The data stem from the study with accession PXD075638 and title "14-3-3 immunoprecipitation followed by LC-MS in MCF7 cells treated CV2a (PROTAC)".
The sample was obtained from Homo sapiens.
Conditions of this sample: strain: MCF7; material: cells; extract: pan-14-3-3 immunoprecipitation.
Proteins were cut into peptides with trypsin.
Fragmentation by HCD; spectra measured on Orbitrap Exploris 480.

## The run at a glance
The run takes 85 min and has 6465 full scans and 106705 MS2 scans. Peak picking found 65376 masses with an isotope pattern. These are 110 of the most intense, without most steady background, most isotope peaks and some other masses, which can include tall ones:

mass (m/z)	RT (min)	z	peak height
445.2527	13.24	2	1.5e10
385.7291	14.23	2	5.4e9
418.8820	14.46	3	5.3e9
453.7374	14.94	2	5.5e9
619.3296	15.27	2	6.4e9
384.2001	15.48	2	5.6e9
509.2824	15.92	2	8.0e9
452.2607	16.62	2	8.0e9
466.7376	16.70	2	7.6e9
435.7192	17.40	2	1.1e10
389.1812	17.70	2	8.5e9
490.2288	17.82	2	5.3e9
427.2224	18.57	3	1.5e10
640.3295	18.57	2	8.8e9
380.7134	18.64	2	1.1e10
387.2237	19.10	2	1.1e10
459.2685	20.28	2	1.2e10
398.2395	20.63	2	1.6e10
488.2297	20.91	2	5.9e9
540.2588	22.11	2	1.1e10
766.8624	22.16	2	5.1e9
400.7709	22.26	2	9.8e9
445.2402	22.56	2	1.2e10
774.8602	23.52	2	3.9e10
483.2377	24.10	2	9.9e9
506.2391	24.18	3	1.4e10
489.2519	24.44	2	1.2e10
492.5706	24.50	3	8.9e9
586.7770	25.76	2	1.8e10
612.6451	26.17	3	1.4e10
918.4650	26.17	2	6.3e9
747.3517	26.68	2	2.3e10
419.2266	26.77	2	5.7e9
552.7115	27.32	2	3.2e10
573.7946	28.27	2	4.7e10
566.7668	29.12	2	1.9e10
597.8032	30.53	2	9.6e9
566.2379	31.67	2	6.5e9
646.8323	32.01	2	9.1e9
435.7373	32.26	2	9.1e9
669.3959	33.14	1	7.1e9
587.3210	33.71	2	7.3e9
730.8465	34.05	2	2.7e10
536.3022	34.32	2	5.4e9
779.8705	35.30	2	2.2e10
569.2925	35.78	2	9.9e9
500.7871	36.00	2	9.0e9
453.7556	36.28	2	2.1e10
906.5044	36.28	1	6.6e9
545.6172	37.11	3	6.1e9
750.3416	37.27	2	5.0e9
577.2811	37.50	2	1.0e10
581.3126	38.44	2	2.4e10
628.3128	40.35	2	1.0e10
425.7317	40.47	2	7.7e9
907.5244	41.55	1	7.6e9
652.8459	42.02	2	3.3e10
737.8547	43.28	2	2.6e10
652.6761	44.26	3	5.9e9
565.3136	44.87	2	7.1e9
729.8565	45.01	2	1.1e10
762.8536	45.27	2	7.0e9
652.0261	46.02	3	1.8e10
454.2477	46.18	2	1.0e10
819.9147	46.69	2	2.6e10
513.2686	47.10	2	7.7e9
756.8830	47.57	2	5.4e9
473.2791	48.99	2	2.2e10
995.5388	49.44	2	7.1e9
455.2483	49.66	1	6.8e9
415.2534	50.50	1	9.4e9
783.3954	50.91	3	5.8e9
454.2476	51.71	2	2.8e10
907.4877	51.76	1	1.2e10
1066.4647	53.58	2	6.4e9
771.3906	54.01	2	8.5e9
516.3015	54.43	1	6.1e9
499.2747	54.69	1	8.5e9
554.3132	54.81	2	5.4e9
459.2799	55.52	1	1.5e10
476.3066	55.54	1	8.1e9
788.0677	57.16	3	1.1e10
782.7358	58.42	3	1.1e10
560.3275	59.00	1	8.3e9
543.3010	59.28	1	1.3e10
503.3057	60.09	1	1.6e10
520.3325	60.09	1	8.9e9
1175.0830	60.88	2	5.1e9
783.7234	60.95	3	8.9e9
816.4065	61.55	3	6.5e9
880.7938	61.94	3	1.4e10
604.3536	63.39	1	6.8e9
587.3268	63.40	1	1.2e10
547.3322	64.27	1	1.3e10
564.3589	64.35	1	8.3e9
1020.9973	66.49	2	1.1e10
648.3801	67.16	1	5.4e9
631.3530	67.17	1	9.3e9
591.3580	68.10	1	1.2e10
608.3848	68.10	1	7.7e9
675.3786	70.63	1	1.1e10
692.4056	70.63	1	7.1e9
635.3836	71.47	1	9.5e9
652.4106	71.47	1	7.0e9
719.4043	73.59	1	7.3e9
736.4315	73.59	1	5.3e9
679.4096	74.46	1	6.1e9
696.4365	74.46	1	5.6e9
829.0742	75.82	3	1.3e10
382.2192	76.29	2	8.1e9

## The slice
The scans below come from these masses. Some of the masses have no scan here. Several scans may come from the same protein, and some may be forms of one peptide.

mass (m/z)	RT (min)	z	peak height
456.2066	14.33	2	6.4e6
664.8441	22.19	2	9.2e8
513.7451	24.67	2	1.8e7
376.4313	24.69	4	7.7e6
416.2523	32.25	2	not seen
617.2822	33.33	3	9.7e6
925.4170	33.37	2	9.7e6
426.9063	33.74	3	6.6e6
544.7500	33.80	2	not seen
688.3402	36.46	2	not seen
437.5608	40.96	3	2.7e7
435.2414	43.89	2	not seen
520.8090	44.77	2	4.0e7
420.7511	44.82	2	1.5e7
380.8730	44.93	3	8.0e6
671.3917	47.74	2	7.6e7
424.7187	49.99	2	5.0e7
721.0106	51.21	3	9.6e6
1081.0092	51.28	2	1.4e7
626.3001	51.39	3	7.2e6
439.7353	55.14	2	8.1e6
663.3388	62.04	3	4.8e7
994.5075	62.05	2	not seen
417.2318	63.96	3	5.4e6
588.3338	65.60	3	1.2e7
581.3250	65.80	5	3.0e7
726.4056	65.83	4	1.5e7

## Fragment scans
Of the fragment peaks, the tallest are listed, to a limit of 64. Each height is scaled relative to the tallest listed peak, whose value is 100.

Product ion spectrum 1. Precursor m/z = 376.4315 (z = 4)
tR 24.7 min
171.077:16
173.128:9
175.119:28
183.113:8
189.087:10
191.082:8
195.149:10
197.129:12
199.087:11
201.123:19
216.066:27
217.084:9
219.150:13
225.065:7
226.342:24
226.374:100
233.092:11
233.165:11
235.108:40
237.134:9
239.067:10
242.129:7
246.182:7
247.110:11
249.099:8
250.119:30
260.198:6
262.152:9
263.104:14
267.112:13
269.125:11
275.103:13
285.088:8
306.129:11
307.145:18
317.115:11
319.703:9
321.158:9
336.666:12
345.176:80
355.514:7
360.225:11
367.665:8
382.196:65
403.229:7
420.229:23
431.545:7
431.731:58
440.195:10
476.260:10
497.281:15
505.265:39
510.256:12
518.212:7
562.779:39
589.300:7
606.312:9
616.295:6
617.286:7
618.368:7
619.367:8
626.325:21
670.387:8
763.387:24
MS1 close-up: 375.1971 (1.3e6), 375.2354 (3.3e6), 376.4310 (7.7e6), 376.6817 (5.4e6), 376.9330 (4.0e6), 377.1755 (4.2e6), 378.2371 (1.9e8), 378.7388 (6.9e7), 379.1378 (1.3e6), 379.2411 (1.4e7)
Fragment assignments: 246.182 is y2, 360.225 is y3, 497.281 is y4, 626.325 is y5, 763.387 is y6, 382.196 is y6++, 431.731 is y7++, 505.265 is y8++, 562.779 is y9++, 250.119 is a2, 518.212 is internal HEHN
Best match: NYTDFVHEHNVK
Certainty: almost certain
Protein: Isoform 2 of Band 4.1-like protein 5 (EPB41L5, Q9HCM4-2)

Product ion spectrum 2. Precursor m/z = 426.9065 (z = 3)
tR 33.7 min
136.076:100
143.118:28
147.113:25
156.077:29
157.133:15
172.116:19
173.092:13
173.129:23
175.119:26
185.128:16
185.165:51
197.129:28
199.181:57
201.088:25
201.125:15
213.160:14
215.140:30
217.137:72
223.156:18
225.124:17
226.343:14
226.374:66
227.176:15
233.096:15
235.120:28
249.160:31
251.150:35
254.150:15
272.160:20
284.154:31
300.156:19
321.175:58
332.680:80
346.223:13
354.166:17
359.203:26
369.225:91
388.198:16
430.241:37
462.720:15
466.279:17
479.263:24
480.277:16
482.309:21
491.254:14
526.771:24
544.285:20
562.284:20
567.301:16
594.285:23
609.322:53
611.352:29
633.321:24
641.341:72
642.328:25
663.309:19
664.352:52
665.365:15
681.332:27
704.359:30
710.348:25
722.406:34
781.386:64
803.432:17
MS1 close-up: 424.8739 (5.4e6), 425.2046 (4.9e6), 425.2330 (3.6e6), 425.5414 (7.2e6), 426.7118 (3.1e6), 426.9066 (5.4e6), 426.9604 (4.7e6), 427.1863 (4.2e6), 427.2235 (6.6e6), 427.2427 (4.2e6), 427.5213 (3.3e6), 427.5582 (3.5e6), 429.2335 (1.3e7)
Fragment assignments: 147.113 is y1, 466.279 is y3, 710.348 is y5, 781.386 is y6, 491.254 is y8++, 526.771 is y9++, 227.176 is b2, 199.181 is a2, 136.076 is Y immonium
Best match: LLASIAEDYRK
Certainty: almost certain
Protein: GTPase-activating protein and VPS9 domain-containing protein 1 (GAPVD1, Q14C86)
Apparently also in the isolation window: HLLDDSVMEPHAPSR (4+, m/z 426.71): 175.119 is y1, 251.150 is b2, 359.203 is y3, 430.241 is y4, 479.263 is b4, 567.301 is y5, 594.285 is b5, 664.352 is y6

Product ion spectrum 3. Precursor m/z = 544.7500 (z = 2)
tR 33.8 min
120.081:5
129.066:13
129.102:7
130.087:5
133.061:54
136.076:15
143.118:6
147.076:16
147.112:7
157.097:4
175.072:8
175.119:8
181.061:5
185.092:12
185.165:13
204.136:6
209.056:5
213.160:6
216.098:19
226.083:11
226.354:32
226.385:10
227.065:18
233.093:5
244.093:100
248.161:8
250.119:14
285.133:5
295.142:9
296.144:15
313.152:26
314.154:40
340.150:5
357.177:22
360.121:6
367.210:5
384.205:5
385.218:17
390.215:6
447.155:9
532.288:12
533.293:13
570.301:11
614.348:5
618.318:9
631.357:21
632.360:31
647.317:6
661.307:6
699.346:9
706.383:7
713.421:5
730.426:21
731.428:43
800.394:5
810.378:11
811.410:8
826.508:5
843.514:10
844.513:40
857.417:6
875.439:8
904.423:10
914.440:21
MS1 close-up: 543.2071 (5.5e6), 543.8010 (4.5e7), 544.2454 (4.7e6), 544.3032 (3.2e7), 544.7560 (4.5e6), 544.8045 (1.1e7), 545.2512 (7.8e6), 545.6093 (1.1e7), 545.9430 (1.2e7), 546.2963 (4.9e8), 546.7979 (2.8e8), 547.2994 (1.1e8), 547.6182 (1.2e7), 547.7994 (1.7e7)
Fragment assignments: 175.119 is y1, 570.301 is y4, 699.346 is y5, 800.394 is y6, 857.417 is y7, 914.440 is y8, 175.072 is b2, 147.076 is a2, 120.081 is F immonium
Best match: SSGGTEFFTR
Certainty: highly likely
Protein: Protein FAM83G (FAM83G, A6ND36)
Apparently also in the isolation window: DQLVVFHTK (2+, m/z 543.80): 147.112 is y1, 244.093 is b2, 248.161 is y2, 357.177 is b3, 385.218 is y3, 532.288 is y4, 631.357 is y5, 730.426 is y6, 843.514 is y7

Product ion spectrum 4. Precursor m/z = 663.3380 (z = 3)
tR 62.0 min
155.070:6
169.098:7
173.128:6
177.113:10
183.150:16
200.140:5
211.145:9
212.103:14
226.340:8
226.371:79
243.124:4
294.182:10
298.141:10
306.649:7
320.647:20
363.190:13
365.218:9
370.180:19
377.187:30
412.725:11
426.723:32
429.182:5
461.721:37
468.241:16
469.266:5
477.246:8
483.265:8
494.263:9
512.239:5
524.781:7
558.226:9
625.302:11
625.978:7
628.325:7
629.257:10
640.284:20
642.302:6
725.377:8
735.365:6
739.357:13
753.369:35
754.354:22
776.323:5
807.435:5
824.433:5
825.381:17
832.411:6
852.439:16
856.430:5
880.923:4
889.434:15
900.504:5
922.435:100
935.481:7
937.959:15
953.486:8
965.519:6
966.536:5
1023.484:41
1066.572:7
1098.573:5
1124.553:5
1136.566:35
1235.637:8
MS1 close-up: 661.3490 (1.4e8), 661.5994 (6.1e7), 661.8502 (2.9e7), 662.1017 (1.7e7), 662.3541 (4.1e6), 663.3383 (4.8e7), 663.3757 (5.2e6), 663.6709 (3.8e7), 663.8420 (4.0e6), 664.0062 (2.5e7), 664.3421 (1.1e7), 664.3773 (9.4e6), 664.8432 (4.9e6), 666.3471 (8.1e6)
Fragment assignments: 294.182 is y2, 365.218 is y3, 494.263 is y4, 625.302 is y5, 825.381 is y7, 922.435 is y8, 461.721 is y8++, 1023.484 is y9, 1136.566 is y10, 1235.637 is y11, 832.411 is y15++, 889.434 is y16++, 937.959 is y17++, 211.145 is b2, 753.369 is b7, 377.187 is b7++, 852.439 is b8, 426.723 is b8++, 965.519 is b9, 483.265 is b9++, 1066.572 is b10, 880.923 is y16-NH3++, 735.365 is b7-H2O, 524.781 is b10-H2O++, 739.357 is b14-NH3++, 183.150 is a2, 725.377 is a7, 169.098 is internal PA, 212.103 is internal PN, 298.141 is internal PAE, 429.182 is internal PAEM, 558.226 is internal PAEME, 629.257 is internal PAEMEA, 640.284 is internal PNFGSH
Best match: LPNFGSHVLTPAEMEAFK
Certainty: almost certain
Protein: GTPase-activating protein and VPS9 domain-containing protein 1 (GAPVD1, Q14C86)

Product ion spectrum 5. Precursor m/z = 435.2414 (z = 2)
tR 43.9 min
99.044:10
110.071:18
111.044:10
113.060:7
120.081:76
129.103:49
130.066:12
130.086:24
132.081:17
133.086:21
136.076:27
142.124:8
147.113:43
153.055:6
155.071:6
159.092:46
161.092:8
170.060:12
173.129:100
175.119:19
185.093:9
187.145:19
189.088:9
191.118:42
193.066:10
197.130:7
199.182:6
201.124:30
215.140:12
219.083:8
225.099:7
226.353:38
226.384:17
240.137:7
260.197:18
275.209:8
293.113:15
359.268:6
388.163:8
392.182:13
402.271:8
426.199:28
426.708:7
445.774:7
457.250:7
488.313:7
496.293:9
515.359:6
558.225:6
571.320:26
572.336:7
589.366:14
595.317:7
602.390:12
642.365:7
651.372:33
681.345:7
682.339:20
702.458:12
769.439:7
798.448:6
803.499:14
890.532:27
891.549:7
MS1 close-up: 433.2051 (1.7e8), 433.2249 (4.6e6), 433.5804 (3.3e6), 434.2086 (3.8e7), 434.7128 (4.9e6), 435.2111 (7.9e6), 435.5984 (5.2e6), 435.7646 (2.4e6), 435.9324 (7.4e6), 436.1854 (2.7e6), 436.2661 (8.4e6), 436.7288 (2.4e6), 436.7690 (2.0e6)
Fragment assignments: 147.113 is y1, 260.197 is y2, 359.268 is y3, 488.313 is y4, 651.372 is y5, 798.448 is y6, 129.103 is y1-H2O, 130.086 is y1-NH3, 191.118 is a2, 392.182 is internal YEV, 120.081 is F immonium, 136.076 is Y immonium
Best match: AFYEVLK
Certainty: almost certain
Protein: Protein FAM83G (FAM83G, A6ND36)

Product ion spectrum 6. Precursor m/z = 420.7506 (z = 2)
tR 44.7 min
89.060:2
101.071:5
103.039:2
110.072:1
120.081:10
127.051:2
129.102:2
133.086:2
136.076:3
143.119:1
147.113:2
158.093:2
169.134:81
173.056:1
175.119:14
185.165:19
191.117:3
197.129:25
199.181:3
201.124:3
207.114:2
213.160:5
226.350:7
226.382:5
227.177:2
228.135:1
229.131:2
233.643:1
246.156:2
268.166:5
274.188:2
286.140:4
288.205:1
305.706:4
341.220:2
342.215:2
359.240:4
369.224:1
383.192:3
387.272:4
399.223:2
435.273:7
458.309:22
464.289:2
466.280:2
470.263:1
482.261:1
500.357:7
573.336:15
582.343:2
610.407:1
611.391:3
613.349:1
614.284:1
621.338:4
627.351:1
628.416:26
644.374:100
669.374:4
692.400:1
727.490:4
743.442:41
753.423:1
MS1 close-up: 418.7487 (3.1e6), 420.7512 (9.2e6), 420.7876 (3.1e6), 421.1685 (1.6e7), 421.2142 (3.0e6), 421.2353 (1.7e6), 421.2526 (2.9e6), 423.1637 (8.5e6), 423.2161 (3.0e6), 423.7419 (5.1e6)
Fragment assignments: 175.119 is y1, 246.156 is y2, 359.240 is y3, 458.309 is y4, 573.336 is y5, 644.374 is y6, 743.442 is y7, 197.129 is b2, 268.166 is b3, 383.192 is b4, 482.261 is b5, 158.093 is y1-NH3, 229.131 is y2-NH3, 342.215 is y3-NH3, 627.351 is y6-NH3, 169.134 is a2, 185.165 is internal VL-CO, 213.160 is internal VL, 286.140 is internal VAD, 399.223 is internal ADVL
Best match: PVADVLAR
Certainty: almost certain
Protein: Protein FAM83G (FAM83G, A6ND36)

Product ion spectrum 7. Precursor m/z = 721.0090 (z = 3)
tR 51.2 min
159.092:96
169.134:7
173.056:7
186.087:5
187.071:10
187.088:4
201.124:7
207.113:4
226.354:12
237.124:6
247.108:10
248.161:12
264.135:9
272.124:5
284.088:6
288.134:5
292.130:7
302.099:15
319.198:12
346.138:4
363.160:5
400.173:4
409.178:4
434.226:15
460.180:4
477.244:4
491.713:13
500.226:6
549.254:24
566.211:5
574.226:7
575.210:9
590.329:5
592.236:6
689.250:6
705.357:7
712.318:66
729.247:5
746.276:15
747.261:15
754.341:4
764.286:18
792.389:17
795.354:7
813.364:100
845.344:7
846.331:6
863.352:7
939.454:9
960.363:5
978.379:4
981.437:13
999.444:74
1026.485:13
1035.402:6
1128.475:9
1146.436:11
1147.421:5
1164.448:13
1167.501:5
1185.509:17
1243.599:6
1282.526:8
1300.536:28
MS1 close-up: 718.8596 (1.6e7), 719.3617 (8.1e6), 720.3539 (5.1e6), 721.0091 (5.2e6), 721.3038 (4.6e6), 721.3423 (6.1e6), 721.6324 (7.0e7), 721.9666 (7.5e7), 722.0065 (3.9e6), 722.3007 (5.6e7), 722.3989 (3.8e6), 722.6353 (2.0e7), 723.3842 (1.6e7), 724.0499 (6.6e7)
Fragment assignments: 477.244 is y4, 590.329 is y5, 705.357 is y6, 792.389 is y7, 939.454 is y8, 1026.485 is y9, 201.124 is b2
Best match: LSPPSSSAASSYSFSDLNSTR
Certainty: highly likely
Protein: Emerin (EMD, P50402)

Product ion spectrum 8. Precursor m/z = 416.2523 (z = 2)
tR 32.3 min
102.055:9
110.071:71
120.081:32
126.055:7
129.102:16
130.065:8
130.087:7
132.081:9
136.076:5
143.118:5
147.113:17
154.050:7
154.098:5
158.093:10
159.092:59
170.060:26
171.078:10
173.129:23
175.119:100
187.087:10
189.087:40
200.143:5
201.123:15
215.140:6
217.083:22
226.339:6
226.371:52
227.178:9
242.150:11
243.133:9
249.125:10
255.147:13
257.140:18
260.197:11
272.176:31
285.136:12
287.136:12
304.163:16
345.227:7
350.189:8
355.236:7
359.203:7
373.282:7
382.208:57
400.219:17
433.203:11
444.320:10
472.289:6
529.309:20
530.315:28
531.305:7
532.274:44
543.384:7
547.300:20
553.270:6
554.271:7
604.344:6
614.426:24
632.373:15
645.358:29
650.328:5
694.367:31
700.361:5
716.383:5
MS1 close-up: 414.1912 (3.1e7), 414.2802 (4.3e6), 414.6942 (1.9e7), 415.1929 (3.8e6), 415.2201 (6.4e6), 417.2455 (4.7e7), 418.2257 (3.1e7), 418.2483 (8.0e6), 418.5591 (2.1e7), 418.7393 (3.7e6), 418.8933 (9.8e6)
Fragment assignments: 147.113 is y1, 260.197 is y2, 373.282 is y3, 444.320 is y4, 543.384 is y5, 614.426 is y6, 217.083 is b2, 129.102 is y1-H2O, 130.087 is y1-NH3, 189.087 is a2, 102.055 is E immonium
Best match: SEAVALLK with an M+1 precursor
Certainty: highly likely
Protein: E3 ubiquitin-protein ligase LNX (LNX1, Q8TBB1)

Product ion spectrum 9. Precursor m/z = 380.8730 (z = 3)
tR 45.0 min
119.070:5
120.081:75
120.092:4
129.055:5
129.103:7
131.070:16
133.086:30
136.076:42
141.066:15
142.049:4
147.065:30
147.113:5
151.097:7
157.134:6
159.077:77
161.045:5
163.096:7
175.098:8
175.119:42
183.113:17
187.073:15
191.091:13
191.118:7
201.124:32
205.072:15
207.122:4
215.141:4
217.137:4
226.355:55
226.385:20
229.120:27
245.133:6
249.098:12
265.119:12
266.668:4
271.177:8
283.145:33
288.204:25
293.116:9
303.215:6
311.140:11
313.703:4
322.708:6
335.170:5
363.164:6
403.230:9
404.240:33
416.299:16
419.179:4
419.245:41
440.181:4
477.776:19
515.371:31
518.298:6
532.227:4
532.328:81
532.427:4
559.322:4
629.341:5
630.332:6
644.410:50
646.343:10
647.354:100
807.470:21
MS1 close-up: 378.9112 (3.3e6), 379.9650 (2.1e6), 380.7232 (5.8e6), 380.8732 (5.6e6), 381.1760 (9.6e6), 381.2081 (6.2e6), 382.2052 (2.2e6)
Fragment assignments: 175.119 is y1, 303.215 is y2, 416.299 is y3, 515.371 is y4, 644.410 is y5, 322.708 is y5++, 807.470 is y6, 404.240 is y6++, 477.776 is y7++, 187.073 is b2, 313.703 is y5-H2O++, 159.077 is a2, 440.181 is internal FYE, 120.081 is F immonium, 136.076 is Y immonium
Best match: DAFYEVLKR
Certainty: almost certain
Protein: Protein FAM83G (FAM83G, A6ND36)

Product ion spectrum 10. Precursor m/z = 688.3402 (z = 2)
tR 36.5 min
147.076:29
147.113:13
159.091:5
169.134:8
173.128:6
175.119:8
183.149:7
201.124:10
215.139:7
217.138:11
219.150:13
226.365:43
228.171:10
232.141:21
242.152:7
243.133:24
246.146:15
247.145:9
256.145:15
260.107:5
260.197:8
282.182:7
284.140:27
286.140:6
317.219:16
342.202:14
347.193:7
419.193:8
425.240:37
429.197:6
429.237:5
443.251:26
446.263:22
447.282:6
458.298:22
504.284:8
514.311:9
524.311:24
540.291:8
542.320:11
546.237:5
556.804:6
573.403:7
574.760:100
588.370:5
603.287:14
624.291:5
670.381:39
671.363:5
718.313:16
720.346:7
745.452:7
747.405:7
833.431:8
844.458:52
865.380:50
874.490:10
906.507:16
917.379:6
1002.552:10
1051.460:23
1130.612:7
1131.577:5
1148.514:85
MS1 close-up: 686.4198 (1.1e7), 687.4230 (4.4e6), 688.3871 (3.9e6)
Fragment assignments: 175.119 is y1, 232.141 is y2, 603.287 is y5, 718.313 is y6, 865.380 is y7, 1051.460 is y8, 1148.514 is y9, 574.760 is y9++, 624.291 is y10++, 228.171 is b2, 546.237 is internal PWFD, 159.091 is W immonium
Best match: KVPWFDQQN[+0.9840]GR
Certainty: highly likely
Close rivals: KVPWFDQ[+0.9840]QNGR (less likely); KVPWFDQQ[+0.9840]NGR (less likely)
Same sequence; the site is what is uncertain.
Protein: Histone H1.10 (H1-10, Q92522)

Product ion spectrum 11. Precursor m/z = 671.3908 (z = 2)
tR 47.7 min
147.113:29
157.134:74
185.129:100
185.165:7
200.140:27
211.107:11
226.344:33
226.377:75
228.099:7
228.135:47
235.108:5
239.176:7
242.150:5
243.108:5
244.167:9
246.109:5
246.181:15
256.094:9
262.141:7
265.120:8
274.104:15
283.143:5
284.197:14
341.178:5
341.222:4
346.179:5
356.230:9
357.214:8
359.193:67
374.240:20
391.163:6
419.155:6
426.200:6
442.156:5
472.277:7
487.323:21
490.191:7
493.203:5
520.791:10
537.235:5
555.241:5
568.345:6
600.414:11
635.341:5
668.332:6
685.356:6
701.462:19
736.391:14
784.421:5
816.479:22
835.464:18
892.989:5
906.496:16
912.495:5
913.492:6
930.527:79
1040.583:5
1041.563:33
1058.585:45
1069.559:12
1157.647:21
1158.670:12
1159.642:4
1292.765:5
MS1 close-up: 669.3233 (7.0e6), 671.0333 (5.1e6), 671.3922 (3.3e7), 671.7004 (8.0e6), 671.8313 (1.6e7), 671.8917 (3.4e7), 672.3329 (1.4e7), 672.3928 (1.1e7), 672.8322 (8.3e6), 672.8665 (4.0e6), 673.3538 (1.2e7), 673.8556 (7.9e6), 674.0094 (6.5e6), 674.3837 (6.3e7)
Fragment assignments: 147.113 is y1, 246.181 is y2, 374.240 is y3, 487.323 is y4, 600.414 is y5, 701.462 is y6, 816.479 is y7, 930.527 is y8, 1058.585 is y9, 1157.647 is y10, 185.129 is b2, 284.197 is b3, 356.230 is y3-H2O, 357.214 is y3-NH3, 913.492 is y8-NH3, 1040.583 is y9-H2O, 1041.563 is y9-NH3, 520.791 is y9-H2O++, 157.134 is a2, 200.140 is internal VQ-CO, 228.135 is internal VQ, 242.150 is internal LQ, 243.108 is internal QN
Best match: ALVQNDTLLQVK
Certainty: almost certain
Protein: Histone H1.10 (H1-10, Q92522)

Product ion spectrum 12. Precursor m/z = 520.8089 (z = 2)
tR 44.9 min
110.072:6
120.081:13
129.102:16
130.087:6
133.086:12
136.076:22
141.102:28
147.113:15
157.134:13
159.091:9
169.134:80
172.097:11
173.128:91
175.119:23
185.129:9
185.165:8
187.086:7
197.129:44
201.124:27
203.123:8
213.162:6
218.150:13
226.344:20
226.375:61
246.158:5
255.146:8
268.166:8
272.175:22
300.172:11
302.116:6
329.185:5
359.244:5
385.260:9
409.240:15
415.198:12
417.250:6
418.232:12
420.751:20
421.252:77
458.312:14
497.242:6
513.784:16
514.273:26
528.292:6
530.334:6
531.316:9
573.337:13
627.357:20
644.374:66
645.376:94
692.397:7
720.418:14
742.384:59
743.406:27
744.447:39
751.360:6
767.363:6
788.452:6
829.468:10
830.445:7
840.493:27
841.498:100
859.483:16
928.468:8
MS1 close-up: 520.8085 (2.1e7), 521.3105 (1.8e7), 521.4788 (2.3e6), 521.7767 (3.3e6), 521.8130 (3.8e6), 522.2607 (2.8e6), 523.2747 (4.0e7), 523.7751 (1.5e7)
Relative to scan 6, the neutral mass is about 200.12 Da heavier. Recurring here: that scan's y1, y2, y3, y4, y5 and y6.
Fragment assignments: 175.119 is y1, 246.158 is y2, 359.244 is y3, 458.312 is y4, 573.337 is y5, 644.374 is y6, 840.493 is y8, 420.751 is y8++, 201.124 is b2, 627.357 is y6-NH3, 173.128 is a2, 268.166 is internal PVA
Best match: TVPVADVLAR
Certainty: almost certain
Protein: Protein FAM83G (FAM83G, A6ND36)

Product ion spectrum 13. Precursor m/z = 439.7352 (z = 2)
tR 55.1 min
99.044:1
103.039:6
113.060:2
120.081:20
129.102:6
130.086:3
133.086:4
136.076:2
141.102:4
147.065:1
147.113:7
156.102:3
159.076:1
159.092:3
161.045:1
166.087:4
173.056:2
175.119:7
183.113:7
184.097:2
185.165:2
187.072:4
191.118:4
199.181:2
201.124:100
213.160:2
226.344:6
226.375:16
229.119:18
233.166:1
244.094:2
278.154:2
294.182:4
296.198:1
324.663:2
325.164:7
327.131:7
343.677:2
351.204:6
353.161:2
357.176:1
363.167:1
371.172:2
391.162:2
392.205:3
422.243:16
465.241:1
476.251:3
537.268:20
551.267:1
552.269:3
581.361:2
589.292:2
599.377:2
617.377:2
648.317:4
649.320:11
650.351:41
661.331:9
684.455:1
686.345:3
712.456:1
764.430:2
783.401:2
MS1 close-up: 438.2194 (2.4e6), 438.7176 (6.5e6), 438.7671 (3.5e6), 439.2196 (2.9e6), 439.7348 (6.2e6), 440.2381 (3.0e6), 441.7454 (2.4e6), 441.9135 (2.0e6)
Fragment assignments: 147.113 is y1, 294.182 is y2, 351.204 is y3, 422.243 is y4, 537.268 is y5, 650.351 is y6, 229.119 is b2, 129.102 is y1-H2O, 130.086 is y1-NH3, 201.124 is a2, 159.076 is internal DA-CO, 187.072 is internal DA, 244.094 is internal DAG, 357.176 is internal LDAG, 391.162 is internal DAGF, 120.081 is F immonium
Best match: DLLDAGFK
Certainty: almost certain
Protein: Protein FAM83G (FAM83G, A6ND36)

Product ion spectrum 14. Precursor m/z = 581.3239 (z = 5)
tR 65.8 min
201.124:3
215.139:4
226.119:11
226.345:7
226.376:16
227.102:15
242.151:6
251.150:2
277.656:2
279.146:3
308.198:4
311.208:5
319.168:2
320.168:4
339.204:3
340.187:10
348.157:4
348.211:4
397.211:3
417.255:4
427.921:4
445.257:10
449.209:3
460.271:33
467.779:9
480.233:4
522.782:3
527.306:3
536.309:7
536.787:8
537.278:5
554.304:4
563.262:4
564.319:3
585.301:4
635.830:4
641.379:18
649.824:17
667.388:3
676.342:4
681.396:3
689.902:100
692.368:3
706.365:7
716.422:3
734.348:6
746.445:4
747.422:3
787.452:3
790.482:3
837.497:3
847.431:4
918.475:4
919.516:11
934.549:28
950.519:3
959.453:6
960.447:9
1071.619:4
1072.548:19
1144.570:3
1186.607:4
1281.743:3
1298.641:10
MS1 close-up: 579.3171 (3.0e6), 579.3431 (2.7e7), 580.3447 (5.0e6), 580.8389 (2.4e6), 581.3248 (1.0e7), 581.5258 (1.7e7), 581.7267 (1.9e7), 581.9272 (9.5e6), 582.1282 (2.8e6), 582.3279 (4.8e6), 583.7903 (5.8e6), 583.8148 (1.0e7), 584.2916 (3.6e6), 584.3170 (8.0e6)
Fragment assignments: 554.304 is y4, 277.656 is y4++, 667.388 is y5, 837.497 is y7, 934.549 is y8, 467.779 is y8++, 1071.619 is y9, 536.309 is y9++, 1281.743 is y11, 641.379 is y11++, 427.921 is y11+++, 689.902 is y12++, 460.271 is y12+++, 746.445 is y13++, 226.119 is b3, 339.204 is b4, 676.342 is b7, 959.453 is b10, 480.233 is b10++, 1072.548 is b11, 585.301 is b12++, 1298.641 is b13, 649.824 is b13++, 706.365 is b14++, 537.278 is y4-NH3, 527.306 is y9-H2O++, 681.396 is y12-NH3++, 311.208 is a4, 227.102 is internal PE, 251.150 is internal IH, 308.198 is internal LPP, 340.187 is internal ELP, 397.211 is internal PGEL, 445.257 is internal PPIH
Best match: GPALAEHPGELPELLPPIHPGLLHLER
Certainty: almost certain
Protein: Protein FAM83G (FAM83G, A6ND36)

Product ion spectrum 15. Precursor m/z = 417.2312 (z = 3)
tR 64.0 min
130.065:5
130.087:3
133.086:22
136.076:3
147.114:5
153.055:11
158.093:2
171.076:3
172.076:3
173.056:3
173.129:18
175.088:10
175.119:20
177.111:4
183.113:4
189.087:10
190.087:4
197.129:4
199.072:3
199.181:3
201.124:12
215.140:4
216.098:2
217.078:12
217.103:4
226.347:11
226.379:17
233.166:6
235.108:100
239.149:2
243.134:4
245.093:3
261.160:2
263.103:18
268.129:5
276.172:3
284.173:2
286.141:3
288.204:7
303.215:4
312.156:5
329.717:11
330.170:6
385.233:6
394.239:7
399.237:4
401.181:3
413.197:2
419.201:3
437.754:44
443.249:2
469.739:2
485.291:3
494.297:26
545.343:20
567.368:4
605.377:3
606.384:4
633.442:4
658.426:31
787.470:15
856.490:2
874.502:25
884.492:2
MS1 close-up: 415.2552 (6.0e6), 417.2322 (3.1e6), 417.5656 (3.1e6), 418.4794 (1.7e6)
Fragment assignments: 175.119 is y1, 303.215 is y2, 545.343 is y4, 658.426 is y5, 329.717 is y5++, 787.470 is y6, 394.239 is y6++, 874.502 is y7, 437.754 is y7++, 494.297 is y8++, 263.103 is b2, 158.093 is y1-NH3, 385.233 is y6-H2O++, 856.490 is y7-H2O, 485.291 is y8-H2O++, 245.093 is b2-H2O, 235.108 is a2, 173.129 is internal LS-CO, 183.113 is internal LS-H2O, 201.124 is internal LS, 215.140 is internal EL-CO, 233.166 is internal FL-CO, 243.134 is internal EL, 261.160 is internal FL, 312.156 is internal LSE-H2O, 330.170 is internal LSE, 443.249 is internal LSEL
Best match: DFLSELELKR
Certainty: almost certain
Protein: Protein FAM83G (FAM83G, A6ND36)

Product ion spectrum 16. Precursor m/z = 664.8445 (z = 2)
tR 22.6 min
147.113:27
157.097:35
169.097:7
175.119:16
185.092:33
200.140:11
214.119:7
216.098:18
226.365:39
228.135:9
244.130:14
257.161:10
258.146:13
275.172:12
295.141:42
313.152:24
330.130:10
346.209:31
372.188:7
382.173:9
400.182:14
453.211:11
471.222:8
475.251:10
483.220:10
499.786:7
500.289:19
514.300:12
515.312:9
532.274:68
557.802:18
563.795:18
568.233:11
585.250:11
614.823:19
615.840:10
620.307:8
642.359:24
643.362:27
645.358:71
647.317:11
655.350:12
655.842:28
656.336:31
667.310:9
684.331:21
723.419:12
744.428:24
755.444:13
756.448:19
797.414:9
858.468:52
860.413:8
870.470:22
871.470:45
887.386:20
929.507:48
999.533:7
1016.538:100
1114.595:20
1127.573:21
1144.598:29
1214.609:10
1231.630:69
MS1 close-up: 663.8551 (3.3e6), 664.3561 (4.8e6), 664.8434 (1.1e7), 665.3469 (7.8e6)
Fragment assignments: 147.113 is y1, 275.172 is y2, 860.413 is y8, 228.135 is b2, 257.161 is y2-H2O, 258.146 is y2-NH3, 200.140 is a2, 655.842 is p-H2O++, 656.336 is p-NH3++
Best match: NLLQSQGSPEQK
Certainty: about even
Protein: Nck-associated protein 5 (NCKAP5, O14513), if the peptide is right

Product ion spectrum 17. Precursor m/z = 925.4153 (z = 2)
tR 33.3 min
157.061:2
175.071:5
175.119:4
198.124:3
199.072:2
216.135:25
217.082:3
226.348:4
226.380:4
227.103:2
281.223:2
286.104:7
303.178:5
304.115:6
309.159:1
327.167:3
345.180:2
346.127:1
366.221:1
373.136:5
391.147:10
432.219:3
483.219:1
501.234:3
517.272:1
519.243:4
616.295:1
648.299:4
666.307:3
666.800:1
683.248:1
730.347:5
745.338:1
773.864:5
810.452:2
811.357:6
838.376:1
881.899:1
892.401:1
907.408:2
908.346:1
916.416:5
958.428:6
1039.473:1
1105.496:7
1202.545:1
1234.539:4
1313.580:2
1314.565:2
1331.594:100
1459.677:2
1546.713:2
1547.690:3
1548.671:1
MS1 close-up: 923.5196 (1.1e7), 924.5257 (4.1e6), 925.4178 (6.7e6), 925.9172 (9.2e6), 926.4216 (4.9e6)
Fragment assignments: 175.119 is y1, 303.178 is y2, 432.219 is y3, 648.299 is y5, 811.357 is y6, 958.428 is y7, 1105.496 is y8, 1234.539 is y9, 1331.594 is y10, 1459.677 is y11, 730.347 is y11++, 1546.713 is y12, 773.864 is y12++, 881.899 is y14++, 175.071 is b2, 304.115 is b3, 391.147 is b4, 519.243 is b5, 616.295 is b6, 745.338 is b7, 892.401 is b8, 1039.473 is b9, 1202.545 is b10, 1313.580 is y10-H2O, 1314.565 is y10-NH3, 157.061 is b2-H2O, 286.104 is b3-H2O, 373.136 is b4-H2O, 501.234 is b5-H2O, 916.416 is p-H2O++, 198.124 is internal SK-H2O, 199.072 is internal SE-H2O, 216.135 is internal SK, 217.082 is internal SE, 227.103 is internal PE, 327.167 is internal ESK-H2O, 345.180 is internal ESK, 346.127 is internal SEE
Best match: SSESKPEFFYSEEQR
Certainty: almost certain
Protein: Protein FAM83G (FAM83G, A6ND36)

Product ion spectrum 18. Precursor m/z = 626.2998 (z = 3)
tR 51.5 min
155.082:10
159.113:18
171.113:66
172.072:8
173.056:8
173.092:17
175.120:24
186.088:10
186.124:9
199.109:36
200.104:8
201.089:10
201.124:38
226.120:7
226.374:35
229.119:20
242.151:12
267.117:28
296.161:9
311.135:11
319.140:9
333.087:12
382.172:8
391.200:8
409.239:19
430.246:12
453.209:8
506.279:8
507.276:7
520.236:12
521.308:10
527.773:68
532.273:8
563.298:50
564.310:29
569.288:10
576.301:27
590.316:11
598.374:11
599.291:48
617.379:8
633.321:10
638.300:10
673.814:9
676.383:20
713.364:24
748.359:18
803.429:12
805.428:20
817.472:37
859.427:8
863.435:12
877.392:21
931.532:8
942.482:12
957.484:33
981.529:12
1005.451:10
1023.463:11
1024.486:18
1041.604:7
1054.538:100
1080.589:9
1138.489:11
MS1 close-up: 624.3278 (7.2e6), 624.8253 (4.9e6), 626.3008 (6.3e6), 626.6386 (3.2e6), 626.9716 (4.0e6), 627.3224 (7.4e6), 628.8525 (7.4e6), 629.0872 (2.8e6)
Fragment assignments: no ion series assigned
Best match: no reliable match

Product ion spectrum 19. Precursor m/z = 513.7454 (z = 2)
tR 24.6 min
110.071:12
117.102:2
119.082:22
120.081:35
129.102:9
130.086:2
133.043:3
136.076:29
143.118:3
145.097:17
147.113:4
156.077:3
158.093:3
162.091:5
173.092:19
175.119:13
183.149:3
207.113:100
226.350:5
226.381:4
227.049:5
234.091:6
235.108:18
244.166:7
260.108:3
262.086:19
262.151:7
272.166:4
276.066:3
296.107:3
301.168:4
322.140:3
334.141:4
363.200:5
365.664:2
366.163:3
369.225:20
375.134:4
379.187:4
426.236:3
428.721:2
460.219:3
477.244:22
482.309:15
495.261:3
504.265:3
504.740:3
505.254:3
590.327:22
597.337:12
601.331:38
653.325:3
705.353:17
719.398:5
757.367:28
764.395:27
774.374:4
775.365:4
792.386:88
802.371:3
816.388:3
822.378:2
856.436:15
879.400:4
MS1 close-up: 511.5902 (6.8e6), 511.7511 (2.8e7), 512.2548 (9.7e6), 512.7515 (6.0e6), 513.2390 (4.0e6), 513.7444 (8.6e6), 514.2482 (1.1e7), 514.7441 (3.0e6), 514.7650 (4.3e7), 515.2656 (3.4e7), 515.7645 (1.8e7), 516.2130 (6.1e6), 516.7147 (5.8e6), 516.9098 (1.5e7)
Relative to scan 7, this peptide measures about 1134.53 Da lighter. Shared peaks include that scan's y4, y5, y6 and y7.
Fragment assignments: 175.119 is y1, 363.200 is y3, 477.244 is y4, 590.327 is y5, 705.353 is y6, 792.386 is y7, 235.108 is b2, 322.140 is b3, 158.093 is y1-NH3, 460.219 is y4-NH3, 774.374 is y7-H2O, 775.365 is y7-NH3, 207.113 is a2, 504.740 is p-H2O++, 120.081 is F immonium
Best match: SFSDLNSTR
Certainty: almost certain
Protein: Emerin (EMD, P50402)

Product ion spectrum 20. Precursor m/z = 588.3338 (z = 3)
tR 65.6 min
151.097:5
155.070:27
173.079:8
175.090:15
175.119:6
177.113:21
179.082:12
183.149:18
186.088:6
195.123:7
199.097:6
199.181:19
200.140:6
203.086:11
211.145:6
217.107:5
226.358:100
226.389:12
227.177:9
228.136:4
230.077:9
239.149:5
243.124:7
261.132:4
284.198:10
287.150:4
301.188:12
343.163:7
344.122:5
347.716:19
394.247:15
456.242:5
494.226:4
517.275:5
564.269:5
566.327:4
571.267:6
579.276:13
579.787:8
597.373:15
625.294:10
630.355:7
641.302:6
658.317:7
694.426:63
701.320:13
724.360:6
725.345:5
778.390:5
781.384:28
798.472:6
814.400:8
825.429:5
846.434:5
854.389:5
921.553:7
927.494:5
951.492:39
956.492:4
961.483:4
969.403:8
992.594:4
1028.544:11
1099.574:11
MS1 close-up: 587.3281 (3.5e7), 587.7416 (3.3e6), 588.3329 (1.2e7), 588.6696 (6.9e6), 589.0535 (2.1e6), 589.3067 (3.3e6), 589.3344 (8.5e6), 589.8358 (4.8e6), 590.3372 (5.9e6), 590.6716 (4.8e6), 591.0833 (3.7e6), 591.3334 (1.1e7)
Fragment assignments: 301.188 is y3, 151.097 is y3++, 597.373 is y6, 694.426 is y7, 347.716 is y7++, 921.553 is y9, 992.594 is y10, 203.086 is b2, 658.317 is b6, 956.492 is b9, 641.302 is b6-NH3, 825.429 is b8-NH3, 175.090 is a2, 343.163 is internal LDN, 394.247 is internal PPAK
Best match: MALDNLLANLPPAKPGK
Certainty: almost certain
Protein: GTPase-activating protein and VPS9 domain-containing protein 1 (GAPVD1, Q14C86)

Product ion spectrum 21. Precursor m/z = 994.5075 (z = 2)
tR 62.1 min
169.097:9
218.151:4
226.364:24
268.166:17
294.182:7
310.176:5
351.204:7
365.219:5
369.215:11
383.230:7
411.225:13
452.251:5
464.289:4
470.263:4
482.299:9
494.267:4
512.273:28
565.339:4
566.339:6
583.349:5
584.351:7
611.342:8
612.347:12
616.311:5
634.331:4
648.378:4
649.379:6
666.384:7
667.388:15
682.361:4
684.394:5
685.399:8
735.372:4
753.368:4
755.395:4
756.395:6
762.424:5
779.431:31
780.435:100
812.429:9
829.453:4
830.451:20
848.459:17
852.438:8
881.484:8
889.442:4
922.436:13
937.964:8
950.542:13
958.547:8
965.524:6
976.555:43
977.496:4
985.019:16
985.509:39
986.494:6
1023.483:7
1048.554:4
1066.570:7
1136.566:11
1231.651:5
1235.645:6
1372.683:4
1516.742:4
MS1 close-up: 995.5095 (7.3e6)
The same neutral mass as scan 4, in a different charge state and at about the same time. The peaks in common include scan 4's y3, y4, y8, y9, y10, y11, y16++ and y17++.
Fragment assignments: 294.182 is y2, 365.219 is y3, 494.267 is y4, 922.436 is y8, 1023.483 is y9, 1136.566 is y10, 1235.645 is y11, 1372.683 is y12, 1516.742 is y14, 889.442 is y16++, 937.964 is y17++, 616.311 is b6, 753.368 is b7, 852.438 is b8, 965.524 is b9, 1066.570 is b10, 682.361 is b13++, 1048.554 is b10-H2O, 985.509 is p-H2O++, 383.230 is internal LTPA
Best match: LPNFGSHVLTPAEMEAFK
Certainty: highly likely
Protein: GTPase-activating protein and VPS9 domain-containing protein 1 (GAPVD1, Q14C86)

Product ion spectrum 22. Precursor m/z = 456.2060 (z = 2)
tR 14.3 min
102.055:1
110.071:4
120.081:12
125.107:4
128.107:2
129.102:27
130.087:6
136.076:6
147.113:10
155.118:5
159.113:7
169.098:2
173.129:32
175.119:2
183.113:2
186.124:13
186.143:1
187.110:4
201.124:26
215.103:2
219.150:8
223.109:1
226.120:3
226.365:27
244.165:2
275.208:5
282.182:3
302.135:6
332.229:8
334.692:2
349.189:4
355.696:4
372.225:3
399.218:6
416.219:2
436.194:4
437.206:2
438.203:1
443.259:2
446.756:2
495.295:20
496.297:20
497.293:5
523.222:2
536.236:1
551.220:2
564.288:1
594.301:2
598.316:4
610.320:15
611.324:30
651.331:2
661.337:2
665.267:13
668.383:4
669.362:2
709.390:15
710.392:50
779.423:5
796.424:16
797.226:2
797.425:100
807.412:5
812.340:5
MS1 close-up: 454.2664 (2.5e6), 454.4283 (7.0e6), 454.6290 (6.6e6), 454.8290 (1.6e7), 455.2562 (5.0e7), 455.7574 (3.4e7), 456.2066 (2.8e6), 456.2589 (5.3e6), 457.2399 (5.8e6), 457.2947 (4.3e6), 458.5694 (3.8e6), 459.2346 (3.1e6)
Fragment assignments: 175.119 is y1, 436.194 is y3, 551.220 is y4, 665.267 is y5, 812.340 is y6, 219.150 is a2, 120.081 is F immonium
Best match: VFNDTC[+57.0215]R
Certainty: more likely than not
Protein: Leucine-rich PPR motif-containing protein, mitochondrial (LRPPRC, P42704), if the peptide is right

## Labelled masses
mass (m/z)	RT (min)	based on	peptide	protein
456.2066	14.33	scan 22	VFNDTC[+57.0215]R (uncertain)	LRPPRC, if the peptide is right
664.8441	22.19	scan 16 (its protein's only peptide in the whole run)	NLLQSQGSPEQK (only a guess)	NCKAP5, if the peptide is right (rests on one peptide)
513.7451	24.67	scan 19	SFSDLNSTR	EMD
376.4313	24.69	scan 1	NYTDFVHEHNVK	EPB41L5
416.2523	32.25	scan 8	SEAVALLK with an M+1 precursor	LNX1
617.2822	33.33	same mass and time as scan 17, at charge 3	SSESKPEFFYSEEQR	FAM83G
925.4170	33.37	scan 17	SSESKPEFFYSEEQR	FAM83G
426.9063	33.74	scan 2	LLASIAEDYRK	GAPVD1
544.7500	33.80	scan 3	SSGGTEFFTR	FAM83G
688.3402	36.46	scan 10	KVPWFDQQN[+0.9840]GR (site uncertain)	H1-10
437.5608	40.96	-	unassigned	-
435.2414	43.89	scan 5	AFYEVLK	FAM83G
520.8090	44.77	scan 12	TVPVADVLAR	FAM83G
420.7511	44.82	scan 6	PVADVLAR	FAM83G
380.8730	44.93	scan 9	DAFYEVLKR	FAM83G
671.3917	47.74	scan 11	ALVQNDTLLQVK	H1-10
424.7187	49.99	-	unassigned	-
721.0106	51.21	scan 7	LSPPSSSAASSYSFSDLNSTR	EMD
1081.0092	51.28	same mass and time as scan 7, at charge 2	LSPPSSSAASSYSFSDLNSTR	EMD
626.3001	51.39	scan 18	unassigned	-
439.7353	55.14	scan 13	DLLDAGFK	FAM83G
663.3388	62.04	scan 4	LPNFGSHVLTPAEMEAFK	GAPVD1
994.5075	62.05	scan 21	LPNFGSHVLTPAEMEAFK	GAPVD1
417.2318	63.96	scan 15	DFLSELELKR	FAM83G
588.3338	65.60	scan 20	MALDNLLANLPPAKPGK	GAPVD1
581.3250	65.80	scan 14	GPALAEHPGELPELLPPIHPGLLHLER	FAM83G
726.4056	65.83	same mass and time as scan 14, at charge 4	GPALAEHPGELPELLPPIHPGLLHLER	FAM83G

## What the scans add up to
- Scans 2, 4, 20 and 21: 3 peptides of GTPase-activating protein and VPS9 domain-containing protein 1 (GAPVD1, Q14C86). These scans cover residues 435-451, 871-888 and 1199-1209 of its 1478 residues.
- Scans 3, 5, 6, 9, 12, 13, 14, 15 and 17: 9 peptides of Protein FAM83G (FAM83G, A6ND36). These scans cover residues 18-32, 44-52, 57-66, 191-198, 236-245, 378-404 and 509-518 of its 823 residues.
- Scans 7 and 19: 2 peptides of Emerin (EMD, P50402). These scans cover residues 48-68 of its 254 residues.
- Scans 10 and 11: 2 peptides of Histone H1.10 (H1-10, Q92522). These scans cover residues 76-86 and 95-106 of its 213 residues.